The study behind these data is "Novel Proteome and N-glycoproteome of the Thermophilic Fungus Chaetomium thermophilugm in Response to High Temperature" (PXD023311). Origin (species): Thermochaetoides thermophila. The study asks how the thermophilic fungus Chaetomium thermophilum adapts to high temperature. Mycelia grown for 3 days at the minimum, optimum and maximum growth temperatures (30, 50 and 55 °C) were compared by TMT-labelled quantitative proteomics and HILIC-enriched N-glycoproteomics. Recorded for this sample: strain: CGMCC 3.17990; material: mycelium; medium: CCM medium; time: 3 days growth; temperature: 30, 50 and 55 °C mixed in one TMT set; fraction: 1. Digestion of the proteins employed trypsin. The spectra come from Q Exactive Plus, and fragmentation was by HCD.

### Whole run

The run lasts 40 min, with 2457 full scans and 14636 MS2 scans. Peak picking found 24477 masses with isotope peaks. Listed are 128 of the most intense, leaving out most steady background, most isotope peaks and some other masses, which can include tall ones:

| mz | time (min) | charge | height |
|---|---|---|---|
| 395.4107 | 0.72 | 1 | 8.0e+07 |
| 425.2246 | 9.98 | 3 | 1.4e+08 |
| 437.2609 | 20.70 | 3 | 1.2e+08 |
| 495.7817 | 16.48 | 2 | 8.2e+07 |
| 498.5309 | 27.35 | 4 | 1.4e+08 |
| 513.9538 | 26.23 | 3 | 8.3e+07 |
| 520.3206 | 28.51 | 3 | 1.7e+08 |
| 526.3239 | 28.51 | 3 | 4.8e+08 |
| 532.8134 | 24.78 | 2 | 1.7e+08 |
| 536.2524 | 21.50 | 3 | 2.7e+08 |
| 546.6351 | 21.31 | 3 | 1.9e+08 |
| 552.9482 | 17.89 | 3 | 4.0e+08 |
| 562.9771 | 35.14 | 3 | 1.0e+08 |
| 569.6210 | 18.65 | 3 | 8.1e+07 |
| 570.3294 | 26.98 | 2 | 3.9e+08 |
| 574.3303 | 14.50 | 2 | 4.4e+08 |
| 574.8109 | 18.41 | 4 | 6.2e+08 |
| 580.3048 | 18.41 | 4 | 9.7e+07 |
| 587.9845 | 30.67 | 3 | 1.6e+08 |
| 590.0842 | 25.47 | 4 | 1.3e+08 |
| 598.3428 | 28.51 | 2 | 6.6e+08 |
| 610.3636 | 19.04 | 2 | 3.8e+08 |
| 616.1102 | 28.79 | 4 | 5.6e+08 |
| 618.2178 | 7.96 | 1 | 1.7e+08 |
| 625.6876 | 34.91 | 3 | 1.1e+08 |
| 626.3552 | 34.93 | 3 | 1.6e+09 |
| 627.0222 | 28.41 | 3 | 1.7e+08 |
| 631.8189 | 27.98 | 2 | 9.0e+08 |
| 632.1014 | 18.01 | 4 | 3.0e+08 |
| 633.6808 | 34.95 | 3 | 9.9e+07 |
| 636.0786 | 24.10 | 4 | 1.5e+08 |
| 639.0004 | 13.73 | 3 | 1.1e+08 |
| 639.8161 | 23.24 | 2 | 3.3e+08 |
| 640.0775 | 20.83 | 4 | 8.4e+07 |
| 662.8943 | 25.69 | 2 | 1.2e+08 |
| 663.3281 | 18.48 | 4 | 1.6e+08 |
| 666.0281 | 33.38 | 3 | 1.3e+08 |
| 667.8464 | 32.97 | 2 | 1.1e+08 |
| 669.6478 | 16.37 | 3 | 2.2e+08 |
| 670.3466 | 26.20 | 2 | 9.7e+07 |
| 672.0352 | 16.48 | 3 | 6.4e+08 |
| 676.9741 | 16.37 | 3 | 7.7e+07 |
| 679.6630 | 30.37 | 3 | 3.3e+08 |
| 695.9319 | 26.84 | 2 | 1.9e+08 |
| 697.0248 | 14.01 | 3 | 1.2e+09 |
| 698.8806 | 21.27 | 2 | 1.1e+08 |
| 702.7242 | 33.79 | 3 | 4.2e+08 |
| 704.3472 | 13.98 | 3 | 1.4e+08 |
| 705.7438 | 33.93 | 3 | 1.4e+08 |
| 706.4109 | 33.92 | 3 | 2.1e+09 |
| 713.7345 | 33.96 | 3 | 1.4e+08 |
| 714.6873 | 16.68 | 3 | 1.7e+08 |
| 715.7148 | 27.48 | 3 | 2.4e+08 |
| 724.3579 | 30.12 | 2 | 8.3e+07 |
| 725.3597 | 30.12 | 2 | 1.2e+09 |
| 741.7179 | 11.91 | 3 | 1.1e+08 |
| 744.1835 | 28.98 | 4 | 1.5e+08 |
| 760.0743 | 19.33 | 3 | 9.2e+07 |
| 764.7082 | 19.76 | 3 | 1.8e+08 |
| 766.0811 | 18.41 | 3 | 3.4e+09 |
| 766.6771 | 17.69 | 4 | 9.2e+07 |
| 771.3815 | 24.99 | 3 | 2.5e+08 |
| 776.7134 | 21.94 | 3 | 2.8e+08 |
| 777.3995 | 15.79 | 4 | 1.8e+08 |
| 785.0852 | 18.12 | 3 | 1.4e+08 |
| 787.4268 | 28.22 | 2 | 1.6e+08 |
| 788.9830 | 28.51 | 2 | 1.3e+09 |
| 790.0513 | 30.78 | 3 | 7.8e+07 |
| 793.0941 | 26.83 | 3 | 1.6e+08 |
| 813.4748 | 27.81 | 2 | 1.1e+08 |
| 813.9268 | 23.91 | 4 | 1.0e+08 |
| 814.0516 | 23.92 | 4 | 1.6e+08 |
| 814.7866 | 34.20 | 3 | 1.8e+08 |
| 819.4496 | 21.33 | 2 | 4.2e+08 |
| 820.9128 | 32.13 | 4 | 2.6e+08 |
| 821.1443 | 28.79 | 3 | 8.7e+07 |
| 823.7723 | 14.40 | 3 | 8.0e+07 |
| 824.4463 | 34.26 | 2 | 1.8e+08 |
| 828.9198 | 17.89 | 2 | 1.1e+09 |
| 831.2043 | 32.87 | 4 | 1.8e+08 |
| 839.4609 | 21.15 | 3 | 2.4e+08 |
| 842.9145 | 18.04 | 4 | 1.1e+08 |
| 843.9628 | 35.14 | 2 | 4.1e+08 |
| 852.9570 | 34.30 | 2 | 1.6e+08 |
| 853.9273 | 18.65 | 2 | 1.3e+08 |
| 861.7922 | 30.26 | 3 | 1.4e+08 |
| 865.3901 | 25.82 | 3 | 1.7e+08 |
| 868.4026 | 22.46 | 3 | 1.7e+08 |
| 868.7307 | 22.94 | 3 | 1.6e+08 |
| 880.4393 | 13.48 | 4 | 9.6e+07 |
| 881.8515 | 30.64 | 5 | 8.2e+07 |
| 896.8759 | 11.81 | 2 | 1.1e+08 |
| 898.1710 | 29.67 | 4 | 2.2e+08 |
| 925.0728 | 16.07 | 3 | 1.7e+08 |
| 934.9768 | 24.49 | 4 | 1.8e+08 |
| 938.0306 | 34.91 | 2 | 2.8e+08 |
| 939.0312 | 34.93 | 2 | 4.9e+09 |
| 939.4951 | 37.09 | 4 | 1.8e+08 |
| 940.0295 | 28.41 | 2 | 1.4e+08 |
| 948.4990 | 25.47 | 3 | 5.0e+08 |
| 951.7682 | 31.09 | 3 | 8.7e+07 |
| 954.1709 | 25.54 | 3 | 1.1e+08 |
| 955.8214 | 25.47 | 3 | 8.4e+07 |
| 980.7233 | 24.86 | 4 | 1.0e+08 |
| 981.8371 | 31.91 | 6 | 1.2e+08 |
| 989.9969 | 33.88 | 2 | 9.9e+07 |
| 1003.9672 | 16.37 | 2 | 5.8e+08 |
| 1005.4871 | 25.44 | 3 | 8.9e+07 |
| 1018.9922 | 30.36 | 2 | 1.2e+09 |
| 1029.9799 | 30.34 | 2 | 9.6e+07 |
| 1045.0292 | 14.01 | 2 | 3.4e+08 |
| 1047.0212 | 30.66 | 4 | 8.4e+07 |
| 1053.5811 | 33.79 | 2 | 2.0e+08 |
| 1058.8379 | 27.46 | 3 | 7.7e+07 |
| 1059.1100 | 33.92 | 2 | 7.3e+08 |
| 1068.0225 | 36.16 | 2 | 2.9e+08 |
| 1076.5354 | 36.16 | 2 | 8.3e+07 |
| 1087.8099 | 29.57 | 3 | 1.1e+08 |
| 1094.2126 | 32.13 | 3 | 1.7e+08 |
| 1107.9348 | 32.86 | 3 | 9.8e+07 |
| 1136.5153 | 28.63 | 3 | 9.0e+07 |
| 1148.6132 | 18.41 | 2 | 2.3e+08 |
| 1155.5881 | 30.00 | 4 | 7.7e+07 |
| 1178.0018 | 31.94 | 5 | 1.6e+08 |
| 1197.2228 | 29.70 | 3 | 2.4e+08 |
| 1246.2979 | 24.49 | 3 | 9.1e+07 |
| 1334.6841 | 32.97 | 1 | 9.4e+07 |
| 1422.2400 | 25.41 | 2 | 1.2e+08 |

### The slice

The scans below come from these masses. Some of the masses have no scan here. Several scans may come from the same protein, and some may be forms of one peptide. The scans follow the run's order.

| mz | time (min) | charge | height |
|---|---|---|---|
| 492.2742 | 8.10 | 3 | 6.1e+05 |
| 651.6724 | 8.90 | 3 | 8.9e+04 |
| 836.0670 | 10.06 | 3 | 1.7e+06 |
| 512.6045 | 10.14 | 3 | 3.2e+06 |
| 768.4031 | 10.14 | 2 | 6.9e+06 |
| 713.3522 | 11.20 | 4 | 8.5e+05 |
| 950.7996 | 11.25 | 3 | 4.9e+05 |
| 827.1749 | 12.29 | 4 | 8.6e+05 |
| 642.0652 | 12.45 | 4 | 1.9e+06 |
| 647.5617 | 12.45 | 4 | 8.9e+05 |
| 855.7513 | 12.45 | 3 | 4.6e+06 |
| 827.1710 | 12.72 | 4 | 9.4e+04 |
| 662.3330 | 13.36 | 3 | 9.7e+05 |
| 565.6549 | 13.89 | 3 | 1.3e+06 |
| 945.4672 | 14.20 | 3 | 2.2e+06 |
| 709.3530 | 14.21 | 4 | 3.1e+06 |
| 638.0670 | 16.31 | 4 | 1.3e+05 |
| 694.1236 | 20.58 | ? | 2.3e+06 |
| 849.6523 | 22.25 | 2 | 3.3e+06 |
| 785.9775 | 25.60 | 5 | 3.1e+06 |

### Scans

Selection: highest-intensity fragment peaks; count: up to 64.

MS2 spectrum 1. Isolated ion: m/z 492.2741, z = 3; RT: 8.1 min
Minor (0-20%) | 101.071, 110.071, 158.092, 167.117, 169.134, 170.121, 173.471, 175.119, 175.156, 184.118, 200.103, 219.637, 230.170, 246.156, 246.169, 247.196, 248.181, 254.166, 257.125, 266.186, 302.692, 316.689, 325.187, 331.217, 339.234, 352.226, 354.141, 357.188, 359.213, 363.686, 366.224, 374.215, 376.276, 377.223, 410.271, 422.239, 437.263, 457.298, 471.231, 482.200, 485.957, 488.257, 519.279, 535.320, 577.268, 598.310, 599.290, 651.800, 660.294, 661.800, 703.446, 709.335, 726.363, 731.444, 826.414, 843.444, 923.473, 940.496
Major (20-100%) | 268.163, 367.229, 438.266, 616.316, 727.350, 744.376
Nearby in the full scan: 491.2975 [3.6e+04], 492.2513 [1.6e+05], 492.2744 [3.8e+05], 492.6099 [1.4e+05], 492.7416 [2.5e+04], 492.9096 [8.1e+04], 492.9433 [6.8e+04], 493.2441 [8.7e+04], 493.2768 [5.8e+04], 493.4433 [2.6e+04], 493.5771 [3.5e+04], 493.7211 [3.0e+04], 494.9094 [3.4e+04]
Assigned peaks: y1 +R 175.119, y2 +A 246.156, y3 +Q 374.215, y4 +N 488.257, y5 +Q 616.316, y6 +Q 744.376, y7 +V 843.444, y8 +P 940.496, y9^2 +P 519.279, b1 +(+229.16)-H 367.229, b1^2 184.118, b2 +A 438.266, b2^2 219.637, b3 +P 535.320, b3^2 268.163, b4^2 +P 316.689, b5 +V 731.444, b5^2 366.224, y1-NH3 158.092, y3-NH3 357.188, y4-NH3 471.231, y5-NH3 599.290, y6-NH3 727.350, y7-NH3 826.414, y8-NH3 923.473, a1 339.234, a2 410.271, a5 703.446, int QA 200.103, int QQ 257.125, int PVQ 325.187, int PPVQ 422.239, Q immonium 101.071, H immonium 110.071, cleaved tag 230.170
Assignment: (+229.16)-HAPPVQQNQAR (confidence 99%)

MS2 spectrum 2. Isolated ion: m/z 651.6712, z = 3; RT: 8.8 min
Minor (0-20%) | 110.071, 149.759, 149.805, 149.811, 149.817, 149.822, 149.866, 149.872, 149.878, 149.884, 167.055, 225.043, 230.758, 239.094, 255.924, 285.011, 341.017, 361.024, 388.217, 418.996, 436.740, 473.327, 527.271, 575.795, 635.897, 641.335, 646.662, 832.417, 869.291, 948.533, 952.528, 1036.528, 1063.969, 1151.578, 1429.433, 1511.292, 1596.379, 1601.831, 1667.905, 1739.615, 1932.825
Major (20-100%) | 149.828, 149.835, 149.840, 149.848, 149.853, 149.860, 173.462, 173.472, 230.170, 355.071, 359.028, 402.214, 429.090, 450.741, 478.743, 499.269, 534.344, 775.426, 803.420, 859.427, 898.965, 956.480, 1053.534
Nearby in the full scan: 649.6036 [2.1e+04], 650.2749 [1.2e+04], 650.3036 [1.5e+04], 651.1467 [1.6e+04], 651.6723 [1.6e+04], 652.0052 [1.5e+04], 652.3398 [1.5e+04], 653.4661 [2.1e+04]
Assigned peaks: y8 859.427, y9 +P 956.480, y9^2 478.743, y10 +P 1053.534, y10^2 527.271, y11^2 +P 575.795, b5 803.420, b5^2 402.214, b6^2 +P 450.741, b7^2 +P 499.269, b14-H2O^2 832.417, a5 775.426, cleaved tag 230.170
Assignment: (+229.16)-RDSSQPPPPQSSSTPR (confidence 80%)

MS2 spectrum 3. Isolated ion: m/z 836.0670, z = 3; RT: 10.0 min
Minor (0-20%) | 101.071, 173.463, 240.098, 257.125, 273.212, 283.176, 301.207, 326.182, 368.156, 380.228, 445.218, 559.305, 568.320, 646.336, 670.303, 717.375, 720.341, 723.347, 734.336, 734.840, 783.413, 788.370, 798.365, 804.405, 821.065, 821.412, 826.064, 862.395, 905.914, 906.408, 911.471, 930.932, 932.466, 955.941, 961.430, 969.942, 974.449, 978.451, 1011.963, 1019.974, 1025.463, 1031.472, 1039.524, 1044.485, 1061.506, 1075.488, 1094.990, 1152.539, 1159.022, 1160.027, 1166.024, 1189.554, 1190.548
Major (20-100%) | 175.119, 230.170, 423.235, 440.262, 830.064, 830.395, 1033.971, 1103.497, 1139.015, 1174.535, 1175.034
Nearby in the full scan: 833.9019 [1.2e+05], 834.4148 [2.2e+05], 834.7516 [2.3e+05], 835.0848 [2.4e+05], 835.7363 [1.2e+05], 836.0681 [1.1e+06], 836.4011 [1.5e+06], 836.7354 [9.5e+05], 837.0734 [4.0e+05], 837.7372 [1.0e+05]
Assigned peaks: nothing assigned
Assignment: no confident match

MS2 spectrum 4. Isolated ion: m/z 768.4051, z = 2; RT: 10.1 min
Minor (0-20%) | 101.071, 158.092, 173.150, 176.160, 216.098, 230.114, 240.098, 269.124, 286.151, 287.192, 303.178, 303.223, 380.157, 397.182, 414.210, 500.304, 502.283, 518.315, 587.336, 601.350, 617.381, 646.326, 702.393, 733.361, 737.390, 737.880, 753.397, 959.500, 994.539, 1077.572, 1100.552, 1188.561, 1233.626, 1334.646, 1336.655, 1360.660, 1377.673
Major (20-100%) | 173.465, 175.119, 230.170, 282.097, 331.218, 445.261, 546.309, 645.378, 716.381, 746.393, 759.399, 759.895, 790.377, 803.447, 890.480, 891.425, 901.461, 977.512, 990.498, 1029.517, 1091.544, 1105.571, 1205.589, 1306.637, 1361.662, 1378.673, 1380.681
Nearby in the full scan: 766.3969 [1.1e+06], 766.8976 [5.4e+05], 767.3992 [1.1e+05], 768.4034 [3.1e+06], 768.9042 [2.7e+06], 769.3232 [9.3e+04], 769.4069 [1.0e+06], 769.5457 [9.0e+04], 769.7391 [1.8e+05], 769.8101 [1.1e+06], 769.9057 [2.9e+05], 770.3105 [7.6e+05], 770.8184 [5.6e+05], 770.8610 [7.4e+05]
Assigned peaks: y1 +R 175.119, y2 +Q 303.178, y5 +SQQ 646.326, y6 +S 733.361, y7 +G 790.377, y8 +T 891.425, y9 +V 990.498, y10 +T 1091.544, y11 +N 1205.589, b1 +(+229.16)-T 331.218, b2 +N 445.261, b3 +T 546.309, b4 +V 645.378, b6 +TG 803.447, b7 +S 890.480, b8 +S 977.512, b9 +Q 1105.571, b10 +Q 1233.626, y1-NH3 158.092, y2-NH3 286.151, y3-NH3 414.210, y11-NH3 1188.561, b8-H2O 959.500, a1 303.223, a3 518.315, a4 617.381, a9 1077.572, parent-H2O^2 759.399, parent-NH3^2 759.895, int NT 216.098, Q immonium 101.071, cleaved tag 230.170
Assignment: (+229.16)-TNTVTGSSQQQR (confidence 99%)

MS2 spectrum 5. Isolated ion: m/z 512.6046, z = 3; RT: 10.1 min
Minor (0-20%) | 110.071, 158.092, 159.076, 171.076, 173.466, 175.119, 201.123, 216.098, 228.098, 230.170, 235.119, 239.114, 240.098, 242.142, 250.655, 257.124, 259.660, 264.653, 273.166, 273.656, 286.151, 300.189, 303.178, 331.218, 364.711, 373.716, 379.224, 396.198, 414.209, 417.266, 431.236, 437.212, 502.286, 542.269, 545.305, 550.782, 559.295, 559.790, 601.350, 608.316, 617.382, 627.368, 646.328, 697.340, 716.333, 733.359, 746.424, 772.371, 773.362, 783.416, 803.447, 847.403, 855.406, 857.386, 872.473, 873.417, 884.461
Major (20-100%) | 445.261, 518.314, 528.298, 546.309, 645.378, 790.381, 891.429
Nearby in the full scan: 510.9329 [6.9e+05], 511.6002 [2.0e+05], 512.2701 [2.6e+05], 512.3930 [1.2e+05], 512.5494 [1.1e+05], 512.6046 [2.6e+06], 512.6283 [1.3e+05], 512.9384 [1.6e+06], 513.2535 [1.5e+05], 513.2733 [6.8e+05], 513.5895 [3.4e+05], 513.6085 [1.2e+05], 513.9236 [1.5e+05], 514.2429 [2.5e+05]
The same neutral mass as scan 4, in a different charge state and at about the same time. The peaks in common include that scan's b4, b6, y1, y2, y5, y6, y7 and y8.
Assigned peaks: y1 +R 175.119, y2 +Q 303.178, y3 +Q 431.236, y4 +Q 559.295, y5 +S 646.328, y6 +S 733.359, y7 +G 790.381, y8 +T 891.429, b1 +(+229.16)-T 331.218, b2 +N 445.261, b3 +T 546.309, b4 +V 645.378, b5 +T 746.424, b6 +G 803.447, y1-NH3 158.092, y2-NH3 286.151, y3-NH3 414.209, y4-NH3 542.269, y6-NH3 716.333, y7-H2O 772.371, y8-H2O 873.417, y8-H2O^2 437.212, b3-H2O 528.298, b4-H2O 627.368, b7-H2O 872.473, a2 417.266, a3 518.314, a4 617.382, int TG 159.076, int TV 201.123, int NT 216.098, int QQ 257.124, cleaved tag 230.170
Assignment: (+229.16)-TNTVTGSSQQQR (confidence 99%)

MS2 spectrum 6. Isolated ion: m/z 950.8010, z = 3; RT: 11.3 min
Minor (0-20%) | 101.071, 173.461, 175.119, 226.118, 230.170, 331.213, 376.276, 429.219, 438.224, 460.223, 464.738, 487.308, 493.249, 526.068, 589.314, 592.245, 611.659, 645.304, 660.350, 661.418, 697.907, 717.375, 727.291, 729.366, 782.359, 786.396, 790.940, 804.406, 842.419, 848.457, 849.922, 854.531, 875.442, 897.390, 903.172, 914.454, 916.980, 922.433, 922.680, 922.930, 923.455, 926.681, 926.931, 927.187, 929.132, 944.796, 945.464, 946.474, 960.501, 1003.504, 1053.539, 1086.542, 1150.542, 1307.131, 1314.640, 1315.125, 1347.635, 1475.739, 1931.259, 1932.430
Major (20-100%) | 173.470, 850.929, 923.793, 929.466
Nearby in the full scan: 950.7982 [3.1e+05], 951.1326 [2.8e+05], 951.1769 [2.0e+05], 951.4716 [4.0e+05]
Assigned peaks: y1 +R 175.119, y3 +K(+229.16)E 661.418, y3^2 331.213, y11 1475.739, y14^2 +PGA 850.929, b5 589.314, b6 +A 660.350, b7 +G 717.375, b8 +S 804.406, b9 +A 875.442, b10 +A 946.474, b11 +G 1003.504, b12 +M(+15.99) 1150.542, y11-H2O^2 729.366, y14-NH3^2 842.419, b8-H2O 786.396, b12-CH4SO 1086.542, parent-CH4SO^3 929.466, parent-H2O^3 944.796, int PGA 226.118, Q immonium 101.071, cleaved tag 230.170
Assignment: (+229.16)-GGSSAAGSAAGM(+15.99)PGASGNAQNQDK(+229.16)ER (confidence 90%)

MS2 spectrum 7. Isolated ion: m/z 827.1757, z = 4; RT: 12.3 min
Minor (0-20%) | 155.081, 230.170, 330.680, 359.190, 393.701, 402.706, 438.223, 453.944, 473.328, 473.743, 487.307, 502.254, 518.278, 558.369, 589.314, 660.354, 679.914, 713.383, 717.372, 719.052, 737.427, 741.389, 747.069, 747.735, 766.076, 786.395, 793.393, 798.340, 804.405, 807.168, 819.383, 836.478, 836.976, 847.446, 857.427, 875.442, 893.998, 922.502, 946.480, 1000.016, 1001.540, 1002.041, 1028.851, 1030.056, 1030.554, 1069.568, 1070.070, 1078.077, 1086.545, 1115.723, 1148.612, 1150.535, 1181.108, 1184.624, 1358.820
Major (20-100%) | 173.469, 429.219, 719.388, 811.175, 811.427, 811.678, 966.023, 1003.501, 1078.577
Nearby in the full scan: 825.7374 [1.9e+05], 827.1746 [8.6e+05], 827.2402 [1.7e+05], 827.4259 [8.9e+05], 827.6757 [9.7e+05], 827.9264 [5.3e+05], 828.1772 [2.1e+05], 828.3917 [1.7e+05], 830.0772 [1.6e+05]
Relative to scan 6, this peptide measures about 455.29 Da heavier. Recurring here: scan 6's b5, b6, b7, b8, b9, b10, b11 and b12. Moved by the same mass, divided by the ion's charge: scan 6's y14^2 to 1078.577 (y16^2 here).
Assigned peaks: y2 +PK(+229.16) 473.328, y5 +K(+229.16)ER 1115.723, y5^2 558.369, y7 +QD 1358.820, y7^2 679.914, y8^2 +N(+0.98) 737.427, y10^2 +AQ 836.976, y11^2 +N 893.998, y12^2 +G 922.502, y13^2 +S 966.023, y14^2 +A 1001.540, y15^2 +G 1030.056, y16^2 +P 1078.577, y16^3 719.388, b4 518.278, b5 +A 589.314, b6 +A 660.354, b7 +G 717.372, b8 +S 804.405, b9 +A 875.442, b10 +A 946.480, b11 +G 1003.501, b12 +M(+15.99) 1150.535, y16-H2O^2 1069.568, y16-NH3^2 1070.070, b8-H2O 786.395, b9-H2O 857.427, b12-CH4SO 1086.545, a9 847.446, parent-CH4SO^4 811.175, int PG 155.081, int K(+229.16)E 487.307, cleaved tag 230.170, parent-CH4SO^4 M+1 811.427, parent-CH4SO^4 M+2 811.678, y14^2 M+1 1002.041, y15^2 M+1 1030.554
Assignment: (+229.16)-GGSSAAGSAAGM(+15.99)PGASGNAQN(+0.98)QDK(+229.16)ERPK(+229.16) (confidence 95%)

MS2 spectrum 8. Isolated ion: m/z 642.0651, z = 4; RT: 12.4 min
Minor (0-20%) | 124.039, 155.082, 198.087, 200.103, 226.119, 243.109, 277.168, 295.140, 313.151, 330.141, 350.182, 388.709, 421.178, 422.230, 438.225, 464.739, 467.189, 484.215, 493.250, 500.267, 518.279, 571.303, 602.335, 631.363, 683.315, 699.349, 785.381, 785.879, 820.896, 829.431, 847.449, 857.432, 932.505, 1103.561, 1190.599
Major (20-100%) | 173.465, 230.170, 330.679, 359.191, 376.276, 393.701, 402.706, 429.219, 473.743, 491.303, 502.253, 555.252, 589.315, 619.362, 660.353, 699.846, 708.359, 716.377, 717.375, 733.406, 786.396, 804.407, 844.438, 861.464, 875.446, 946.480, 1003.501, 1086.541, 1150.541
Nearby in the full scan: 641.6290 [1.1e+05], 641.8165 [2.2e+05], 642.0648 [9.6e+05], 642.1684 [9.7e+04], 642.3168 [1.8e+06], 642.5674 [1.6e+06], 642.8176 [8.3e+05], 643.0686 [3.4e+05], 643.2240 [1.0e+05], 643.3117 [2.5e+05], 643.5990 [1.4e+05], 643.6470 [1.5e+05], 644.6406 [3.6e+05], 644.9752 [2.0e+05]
Against scan 6, the neutral mass is about 285.15 Da lighter. The peaks in common include that scan's b5, b6, b7, b8, b9, b10, b11 and b12. Shifted by that mass, divided by the ion's charge: scan 6's y3 to 376.276 (y1 here), y11 to 1190.599 (y9 here), y14^2 to 708.359 (y12^2 here).
Assigned peaks: y1 +K(+229.16) 376.276, y2 +D 491.303, y3 +Q 619.362, y4 +N 733.406, y5 +Q 861.464, y6 +A 932.505, y8 +GN 1103.561, y9 +S 1190.599, y12^2 +PGA 708.359, b4 518.279, b5 +A 589.315, b6 +A 660.353, b7 +G 717.375, b8 +S 804.407, b9 +A 875.446, b10 +A 946.480, b11 +G 1003.501, b12 +M(+15.99) 1150.541, y3-NH3 602.335, y4-NH3 716.377, y5-NH3 844.438, y5-H2O^2 422.230, y8-NH3 1086.541, y12-NH3^2 699.846, b4-H2O 500.267, b5-H2O 571.303, b8-H2O 786.396, b9-H2O 857.432, a9 847.449, int PG 155.082, int AQ 200.103, int PGA 226.119, int QN 243.109, int PGAS 313.151, int ASGN 330.141, int PGASGN 484.215, cleaved tag 230.170
Assignment: (+229.16)-GGSSAAGSAAGM(+15.99)PGASGNAQNQDK(+229.16) (confidence 99%)

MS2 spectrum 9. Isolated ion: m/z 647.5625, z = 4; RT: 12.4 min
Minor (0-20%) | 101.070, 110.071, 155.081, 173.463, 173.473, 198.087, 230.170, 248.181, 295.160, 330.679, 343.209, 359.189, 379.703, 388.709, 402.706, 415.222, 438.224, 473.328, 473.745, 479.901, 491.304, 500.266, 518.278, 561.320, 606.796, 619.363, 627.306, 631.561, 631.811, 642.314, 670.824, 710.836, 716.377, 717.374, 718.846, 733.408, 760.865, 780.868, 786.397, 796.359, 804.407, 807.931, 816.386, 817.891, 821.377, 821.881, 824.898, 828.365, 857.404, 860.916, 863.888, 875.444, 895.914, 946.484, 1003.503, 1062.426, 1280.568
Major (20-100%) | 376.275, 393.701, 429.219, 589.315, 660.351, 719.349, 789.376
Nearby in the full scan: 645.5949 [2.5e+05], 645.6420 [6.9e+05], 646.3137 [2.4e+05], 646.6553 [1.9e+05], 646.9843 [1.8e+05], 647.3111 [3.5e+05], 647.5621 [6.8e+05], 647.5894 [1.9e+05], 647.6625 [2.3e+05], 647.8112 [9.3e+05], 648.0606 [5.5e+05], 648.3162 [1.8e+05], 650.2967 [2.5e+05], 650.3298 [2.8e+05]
Assigned peaks: nothing assigned
Assignment: not identified

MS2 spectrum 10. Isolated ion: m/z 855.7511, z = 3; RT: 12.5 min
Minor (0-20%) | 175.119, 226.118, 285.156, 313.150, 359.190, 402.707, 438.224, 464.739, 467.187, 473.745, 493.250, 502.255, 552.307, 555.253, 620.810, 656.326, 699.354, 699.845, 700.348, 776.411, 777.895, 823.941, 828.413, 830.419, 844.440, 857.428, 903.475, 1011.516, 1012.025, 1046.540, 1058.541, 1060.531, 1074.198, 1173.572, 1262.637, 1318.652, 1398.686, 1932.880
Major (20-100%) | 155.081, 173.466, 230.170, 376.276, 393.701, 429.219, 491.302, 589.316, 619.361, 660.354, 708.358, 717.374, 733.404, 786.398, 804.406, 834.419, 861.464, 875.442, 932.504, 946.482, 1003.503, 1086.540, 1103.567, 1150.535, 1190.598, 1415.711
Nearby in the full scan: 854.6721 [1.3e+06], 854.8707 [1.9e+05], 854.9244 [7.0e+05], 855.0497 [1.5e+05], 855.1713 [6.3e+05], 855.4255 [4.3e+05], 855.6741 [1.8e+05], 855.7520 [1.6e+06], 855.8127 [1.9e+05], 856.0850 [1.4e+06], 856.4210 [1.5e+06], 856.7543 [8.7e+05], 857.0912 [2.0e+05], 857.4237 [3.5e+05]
Same neutral mass as scan 8, in a different charge state and at about the same time. Shared peaks include scan 8's y2, y3, y4, y5, y6, y8, y9 and y12^2.
Assigned peaks: y1 +K(+229.16) 376.276, y2 +D 491.302, y3 +Q 619.361, y4 +N 733.404, y5 +Q 861.464, y6 +A 932.504, y7 +N 1046.540, y8 +G 1103.567, y9 +S 1190.598, y11 +GA 1318.652, y12 +P 1415.711, y12^2 708.358, b5 589.316, b6 +A 660.354, b7 +G 717.374, b8 +S 804.406, b9 +A 875.442, b10 +A 946.482, b11 +G 1003.503, b12 +M(+15.99) 1150.535, y5-NH3 844.440, y8-NH3 1086.540, y9-NH3 1173.572, y12-NH3 1398.686, y12-NH3^2 699.845, b8-H2O 786.398, b9-H2O 857.428, a8 776.411, parent-CH4SO^3 834.419, int PG 155.081, int PGA 226.118, int PGAS 313.150, cleaved tag 230.170, y12-NH3^2 M+1 700.348
Assignment: (+229.16)-GGSSAAGSAAGM(+15.99)PGASGNAQNQDK(+229.16) (confidence 99%)

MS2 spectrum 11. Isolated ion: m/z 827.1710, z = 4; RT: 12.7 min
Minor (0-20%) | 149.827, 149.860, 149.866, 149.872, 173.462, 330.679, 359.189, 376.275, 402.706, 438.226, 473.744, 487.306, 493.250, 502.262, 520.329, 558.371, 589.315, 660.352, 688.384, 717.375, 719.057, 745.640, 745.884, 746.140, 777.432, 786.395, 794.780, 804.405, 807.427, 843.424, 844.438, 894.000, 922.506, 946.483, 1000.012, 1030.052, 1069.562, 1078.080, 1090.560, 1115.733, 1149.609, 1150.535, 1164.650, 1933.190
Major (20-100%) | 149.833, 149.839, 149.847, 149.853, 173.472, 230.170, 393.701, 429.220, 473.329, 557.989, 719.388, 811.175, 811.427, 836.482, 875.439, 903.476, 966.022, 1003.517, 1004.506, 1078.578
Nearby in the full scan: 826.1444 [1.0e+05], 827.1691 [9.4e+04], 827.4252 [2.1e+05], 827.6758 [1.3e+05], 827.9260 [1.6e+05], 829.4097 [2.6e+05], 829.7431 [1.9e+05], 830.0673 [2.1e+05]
Same precursor as scan 7 and at about the same time. A modification may sit on another residue here, which would move the fragments between the two sites. Recurring here: scan 7's y5, y5^2, y11^2, y12^2, y13^2, y15^2, y16^2 and y16^3.
Assigned peaks: y1 +K(+229.16) 376.275, y2 +P 473.329, y5 +K(+229.16)ER 1115.733, y5^2 558.371, y10^2 836.482, y10^3 557.989, y11^2 +N(+0.98) 894.000, y12^2 +G 922.506, y13^2 +S 966.022, y15^2 +GA 1030.052, y16^2 +P 1078.578, y16^3 719.388, b5 589.315, b6 +A 660.352, b7 +G 717.375, b8 +S 804.405, b9 +A 875.439, b10 +A 946.483, b12 +GM(+15.99) 1150.535, b8-H2O 786.395, parent-CH4SO^4 811.175, int K(+229.16)E 487.306, cleaved tag 230.170, parent-CH4SO^4 M+1 811.427
Assignment: (+229.16)-GGSSAAGSAAGM(+15.99)PGASGN(+0.98)AQNQDK(+229.16)ERPK(+229.16) (confidence 95%)

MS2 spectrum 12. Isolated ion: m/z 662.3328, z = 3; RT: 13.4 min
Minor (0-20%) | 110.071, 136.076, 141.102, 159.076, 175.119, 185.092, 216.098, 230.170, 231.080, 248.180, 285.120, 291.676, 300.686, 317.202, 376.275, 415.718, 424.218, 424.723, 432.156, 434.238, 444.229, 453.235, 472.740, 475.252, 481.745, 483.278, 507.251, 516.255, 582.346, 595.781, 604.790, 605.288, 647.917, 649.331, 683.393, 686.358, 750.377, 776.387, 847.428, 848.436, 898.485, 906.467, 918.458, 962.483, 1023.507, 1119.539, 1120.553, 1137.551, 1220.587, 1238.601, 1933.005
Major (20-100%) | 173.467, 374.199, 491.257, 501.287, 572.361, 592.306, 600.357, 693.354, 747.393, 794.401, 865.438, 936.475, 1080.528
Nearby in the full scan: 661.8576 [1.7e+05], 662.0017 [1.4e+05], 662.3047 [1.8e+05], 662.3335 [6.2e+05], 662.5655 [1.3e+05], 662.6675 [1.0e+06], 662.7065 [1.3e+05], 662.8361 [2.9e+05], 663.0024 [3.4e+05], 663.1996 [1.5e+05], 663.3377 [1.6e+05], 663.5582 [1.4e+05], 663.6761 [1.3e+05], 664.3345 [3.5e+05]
Assigned peaks: y1 +R 175.119, y4 +ATS 434.238, y5 +G 491.257, y6 +T 592.306, y7 +T 693.354, y8 +T 794.401, y9 +A 865.438, y10 +A 936.475, y11 +S 1023.507, y12 +G 1080.528, y13 +G 1137.551, y14 +T 1238.601, b1 +(+229.16)-S 317.202, b3 +PS 501.287, b4 +V 600.357, b5 +M(+15.99) 747.393, b6 +T 848.436, b8 +GG 962.483, b10 +SA 1120.553, y8-H2O 776.387, y9-H2O 847.428, y9-H2O^2 424.218, y10-H2O 918.458, y13-H2O 1119.539, y14-H2O 1220.587, b3-H2O 483.278, b4-H2O 582.346, b5-CH4SO 683.393, b8-CH4SO 898.485, a4 572.361, int TG 159.076, int PS 185.092, int TGG 216.098, cleaved tag 230.170
Assignment: (+229.16)-SPSVM(+15.99)TGGSAATTTGATSR (confidence 99%)

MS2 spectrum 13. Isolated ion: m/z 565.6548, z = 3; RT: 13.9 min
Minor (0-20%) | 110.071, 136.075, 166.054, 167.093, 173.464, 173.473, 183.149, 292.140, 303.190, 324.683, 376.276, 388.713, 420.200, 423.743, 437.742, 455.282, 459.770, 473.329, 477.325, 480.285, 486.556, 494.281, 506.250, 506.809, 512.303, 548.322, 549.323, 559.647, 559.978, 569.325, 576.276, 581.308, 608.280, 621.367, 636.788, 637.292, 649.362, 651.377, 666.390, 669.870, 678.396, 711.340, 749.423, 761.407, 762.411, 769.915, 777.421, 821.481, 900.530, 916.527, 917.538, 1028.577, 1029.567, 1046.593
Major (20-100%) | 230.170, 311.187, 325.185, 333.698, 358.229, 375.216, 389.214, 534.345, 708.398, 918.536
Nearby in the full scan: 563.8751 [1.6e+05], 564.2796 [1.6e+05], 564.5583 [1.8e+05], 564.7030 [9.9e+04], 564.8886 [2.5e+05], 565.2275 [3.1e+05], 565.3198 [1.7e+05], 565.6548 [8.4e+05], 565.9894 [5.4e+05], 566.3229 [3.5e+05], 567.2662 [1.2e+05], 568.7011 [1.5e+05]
Assigned peaks: nothing assigned
Assignment: no reliable match

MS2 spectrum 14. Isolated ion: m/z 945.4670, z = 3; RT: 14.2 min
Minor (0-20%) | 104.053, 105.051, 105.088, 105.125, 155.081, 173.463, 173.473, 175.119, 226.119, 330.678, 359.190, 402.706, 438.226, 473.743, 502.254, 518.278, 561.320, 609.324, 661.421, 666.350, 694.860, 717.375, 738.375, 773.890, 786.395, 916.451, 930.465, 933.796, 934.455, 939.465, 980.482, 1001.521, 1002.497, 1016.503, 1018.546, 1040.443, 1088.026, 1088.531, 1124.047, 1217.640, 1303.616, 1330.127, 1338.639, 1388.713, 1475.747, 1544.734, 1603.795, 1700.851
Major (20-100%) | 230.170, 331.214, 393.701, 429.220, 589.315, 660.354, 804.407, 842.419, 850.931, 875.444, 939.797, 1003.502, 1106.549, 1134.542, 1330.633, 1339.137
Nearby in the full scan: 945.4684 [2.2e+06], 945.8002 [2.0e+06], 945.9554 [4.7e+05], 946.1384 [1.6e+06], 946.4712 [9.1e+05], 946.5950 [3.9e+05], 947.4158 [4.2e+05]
Compared with scan 6, the neutral mass is about 16.00 Da lighter. Shared peaks include scan 6's b8, b9, b11, y1, y3, y3^2, y11 and y14^2. Moved by the same mass: scan 6's b12 to 1134.542.
Assigned peaks: y1 +R 175.119, y3 +K(+229.16)E 661.421, y3^2 331.214, y6 +NQD 1018.546, y8 +AQ 1217.640, y8^2 609.324, y9^2 +N 666.350, y10 +G 1388.713, y10^2 694.860, y11 +S 1475.747, y11^2 738.375, y12^2 +A 773.890, y13 +G 1603.795, y14 +P 1700.851, y14^2 850.931, y15^2 +M 916.451, y17^2 +AG 980.482, y20^2 +GSA 1088.026, b4 518.278, b5 +A 589.315, b6 +A 660.354, b7 +G 717.375, b8 +S 804.407, b9 +A 875.444, b11 +AG 1003.502, b12 +M 1134.542, b25^2 1330.633, y6-NH3 1001.521, y14-NH3^2 842.419, b8-H2O 786.395, a5 561.320, a12 1106.549, parent-H2O^3 939.465, parent-NH3^3 939.797, int PG 155.081, int PGA 226.119, M immonium 104.053, cleaved tag 230.170, y20^2 M+1 1088.531
Assignment: (+229.16)-GGSSAAGSAAGMPGASGNAQNQDK(+229.16)ER (confidence 99%)

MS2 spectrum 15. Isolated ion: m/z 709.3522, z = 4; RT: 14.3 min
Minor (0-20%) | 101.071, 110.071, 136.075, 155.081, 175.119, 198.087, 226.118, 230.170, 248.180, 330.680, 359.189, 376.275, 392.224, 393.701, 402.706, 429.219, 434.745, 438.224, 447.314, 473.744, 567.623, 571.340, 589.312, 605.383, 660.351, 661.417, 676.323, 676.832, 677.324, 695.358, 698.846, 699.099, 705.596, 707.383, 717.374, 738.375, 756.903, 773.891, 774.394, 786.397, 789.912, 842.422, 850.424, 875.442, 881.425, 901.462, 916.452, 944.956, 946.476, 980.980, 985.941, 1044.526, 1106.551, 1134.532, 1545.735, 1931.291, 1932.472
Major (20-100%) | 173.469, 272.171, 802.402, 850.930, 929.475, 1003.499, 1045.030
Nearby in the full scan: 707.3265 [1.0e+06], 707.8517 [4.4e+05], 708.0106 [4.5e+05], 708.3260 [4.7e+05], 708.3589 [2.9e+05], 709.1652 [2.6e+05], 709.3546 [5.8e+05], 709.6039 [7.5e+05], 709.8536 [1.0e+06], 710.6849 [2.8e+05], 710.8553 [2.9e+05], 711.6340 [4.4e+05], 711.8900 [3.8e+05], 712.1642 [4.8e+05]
Same neutral mass as scan 14, at another charge and at about the same time. Shared peaks include scan 14's b11, b12, y1, y3, y11^2, y12^2, y14^2 and y15^2.
Assigned peaks: y1 +R 175.119, y3 +K(+229.16)E 661.417, y11^2 738.375, y12^2 +A 773.891, y13^2 +G 802.402, y14^2 +P 850.930, y14^3 567.623, y15^2 +M 916.452, y16^2 +G 944.956, b5 589.312, b6 +A 660.351, b7 +G 717.374, b9 +SA 875.442, b10 +A 946.476, b11 +G 1003.499, b12 +M 1134.532, y14-NH3^2 842.422, b8-H2O 786.397, a12 1106.551, int PGA 226.118, Q immonium 101.071, cleaved tag 230.170
Assignment: (+229.16)-GGSSAAGSAAGMPGASGNAQNQDK(+229.16)ER (confidence 90%)

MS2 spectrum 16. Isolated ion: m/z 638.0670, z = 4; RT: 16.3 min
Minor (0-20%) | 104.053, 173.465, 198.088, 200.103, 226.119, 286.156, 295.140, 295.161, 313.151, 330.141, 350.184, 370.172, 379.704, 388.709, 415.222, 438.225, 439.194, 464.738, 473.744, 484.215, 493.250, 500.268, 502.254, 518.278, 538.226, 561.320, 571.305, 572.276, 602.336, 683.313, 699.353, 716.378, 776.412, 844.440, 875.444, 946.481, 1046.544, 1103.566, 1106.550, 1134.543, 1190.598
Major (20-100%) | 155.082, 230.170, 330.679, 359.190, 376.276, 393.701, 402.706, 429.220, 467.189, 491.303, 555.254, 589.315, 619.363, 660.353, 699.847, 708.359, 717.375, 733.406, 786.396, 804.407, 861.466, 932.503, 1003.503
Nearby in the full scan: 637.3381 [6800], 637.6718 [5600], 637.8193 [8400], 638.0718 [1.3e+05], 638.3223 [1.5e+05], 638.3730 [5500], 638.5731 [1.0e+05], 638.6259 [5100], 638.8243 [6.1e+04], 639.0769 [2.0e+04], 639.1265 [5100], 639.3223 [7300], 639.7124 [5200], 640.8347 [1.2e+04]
Against scan 8, this peptide measures about 15.99 Da lighter. Recurring here: that scan's y2, y3, y4, y5, y6, y8, y9 and y12^2. Moved by the same mass: that scan's b12 to 1134.543.
Assigned peaks: y1 +K(+229.16) 376.276, y2 +D 491.303, y3 +Q 619.363, y4 +N 733.406, y5 +Q 861.466, y6 +A 932.503, y7 +N 1046.544, y8 +G 1103.566, y9 +S 1190.598, y12^2 +PGA 708.359, b4 518.278, b5 +A 589.315, b6 +A 660.353, b7 +G 717.375, b8 +S 804.407, b9 +A 875.444, b10 +A 946.481, b11 +G 1003.503, b12 +M 1134.543, y3-NH3 602.336, y4-NH3 716.378, y5-NH3 844.440, y12-NH3^2 699.847, b4-H2O 500.268, b5-H2O 571.305, b8-H2O 786.396, a5 561.320, a8 776.412, a12 1106.550, int PG 155.082, int AQ 200.103, int PGA 226.119, int PGAS 313.151, int ASGN 330.141, int PGASG 370.172, int PGASGN 484.215, M immonium 104.053, cleaved tag 230.170
Assignment: (+229.16)-GGSSAAGSAAGMPGASGNAQNQDK(+229.16) (confidence 99%)

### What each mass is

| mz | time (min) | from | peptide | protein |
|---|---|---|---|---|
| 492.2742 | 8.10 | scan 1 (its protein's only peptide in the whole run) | (+229.16)-HAPPVQQNQAR | Uncharacterized protein (G0RYX1) (rests on one peptide) |
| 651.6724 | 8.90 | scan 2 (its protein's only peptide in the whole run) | (+229.16)-RDSSQPPPPQSSSTPR (uncertain) | VPS9 domain-containing protein (G0SFG5), if the peptide is right (rests on one peptide) |
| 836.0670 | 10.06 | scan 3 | no label | - |
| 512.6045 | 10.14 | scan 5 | (+229.16)-TNTVTGSSQQQR | Uncharacterized protein (G0SDQ3) |
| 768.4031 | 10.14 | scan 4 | (+229.16)-TNTVTGSSQQQR | Uncharacterized protein (G0SDQ3) |
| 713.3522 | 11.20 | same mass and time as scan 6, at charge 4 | (+229.16)-GGSSAAGSAAGM(+15.99)PGASGNAQNQDK(+229.16)ER | Sm domain-containing protein (G0S0Y4) |
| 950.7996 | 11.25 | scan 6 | (+229.16)-GGSSAAGSAAGM(+15.99)PGASGNAQNQDK(+229.16)ER | Sm domain-containing protein (G0S0Y4) |
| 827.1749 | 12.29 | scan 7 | (+229.16)-GGSSAAGSAAGM(+15.99)PGASGNAQN(+0.98)QDK(+229.16)ERPK(+229.16) | Sm domain-containing protein (G0S0Y4) |
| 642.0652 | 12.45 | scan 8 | (+229.16)-GGSSAAGSAAGM(+15.99)PGASGNAQNQDK(+229.16) | Sm domain-containing protein (G0S0Y4) |
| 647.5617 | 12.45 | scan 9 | no label | - |
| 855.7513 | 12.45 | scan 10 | (+229.16)-GGSSAAGSAAGM(+15.99)PGASGNAQNQDK(+229.16) | Sm domain-containing protein (G0S0Y4) |
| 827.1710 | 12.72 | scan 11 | (+229.16)-GGSSAAGSAAGM(+15.99)PGASGN(+0.98)AQNQDK(+229.16)ERPK(+229.16) | Sm domain-containing protein (G0S0Y4) |
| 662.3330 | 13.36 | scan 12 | (+229.16)-SPSVM(+15.99)TGGSAATTTGATSR | Uncharacterized protein (G0SDQ3) |
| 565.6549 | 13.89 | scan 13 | no label | - |
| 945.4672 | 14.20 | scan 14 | (+229.16)-GGSSAAGSAAGMPGASGNAQNQDK(+229.16)ER | Sm domain-containing protein (G0S0Y4) |
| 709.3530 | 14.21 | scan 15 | (+229.16)-GGSSAAGSAAGMPGASGNAQNQDK(+229.16)ER | Sm domain-containing protein (G0S0Y4) |
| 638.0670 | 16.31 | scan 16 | (+229.16)-GGSSAAGSAAGMPGASGNAQNQDK(+229.16) | Sm domain-containing protein (G0S0Y4) |
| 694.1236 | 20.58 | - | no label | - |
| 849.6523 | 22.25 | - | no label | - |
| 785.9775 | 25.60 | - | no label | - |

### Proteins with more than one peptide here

- Scans 4, 5 and 12: 2 peptides of Uncharacterized protein (CTHT_0052600, G0SDQ3, Chaetomium thermophilum). These scans cover residues 311-322 and 655-673 of its 958 residues.
- Scans 6, 7, 8, 10, 11, 14, 15 and 16: 3 peptides of Sm domain-containing protein (CTHT_0011670, G0S0Y4, Chaetomium thermophilum). These scans cover residues 31-58 of its 148 residues.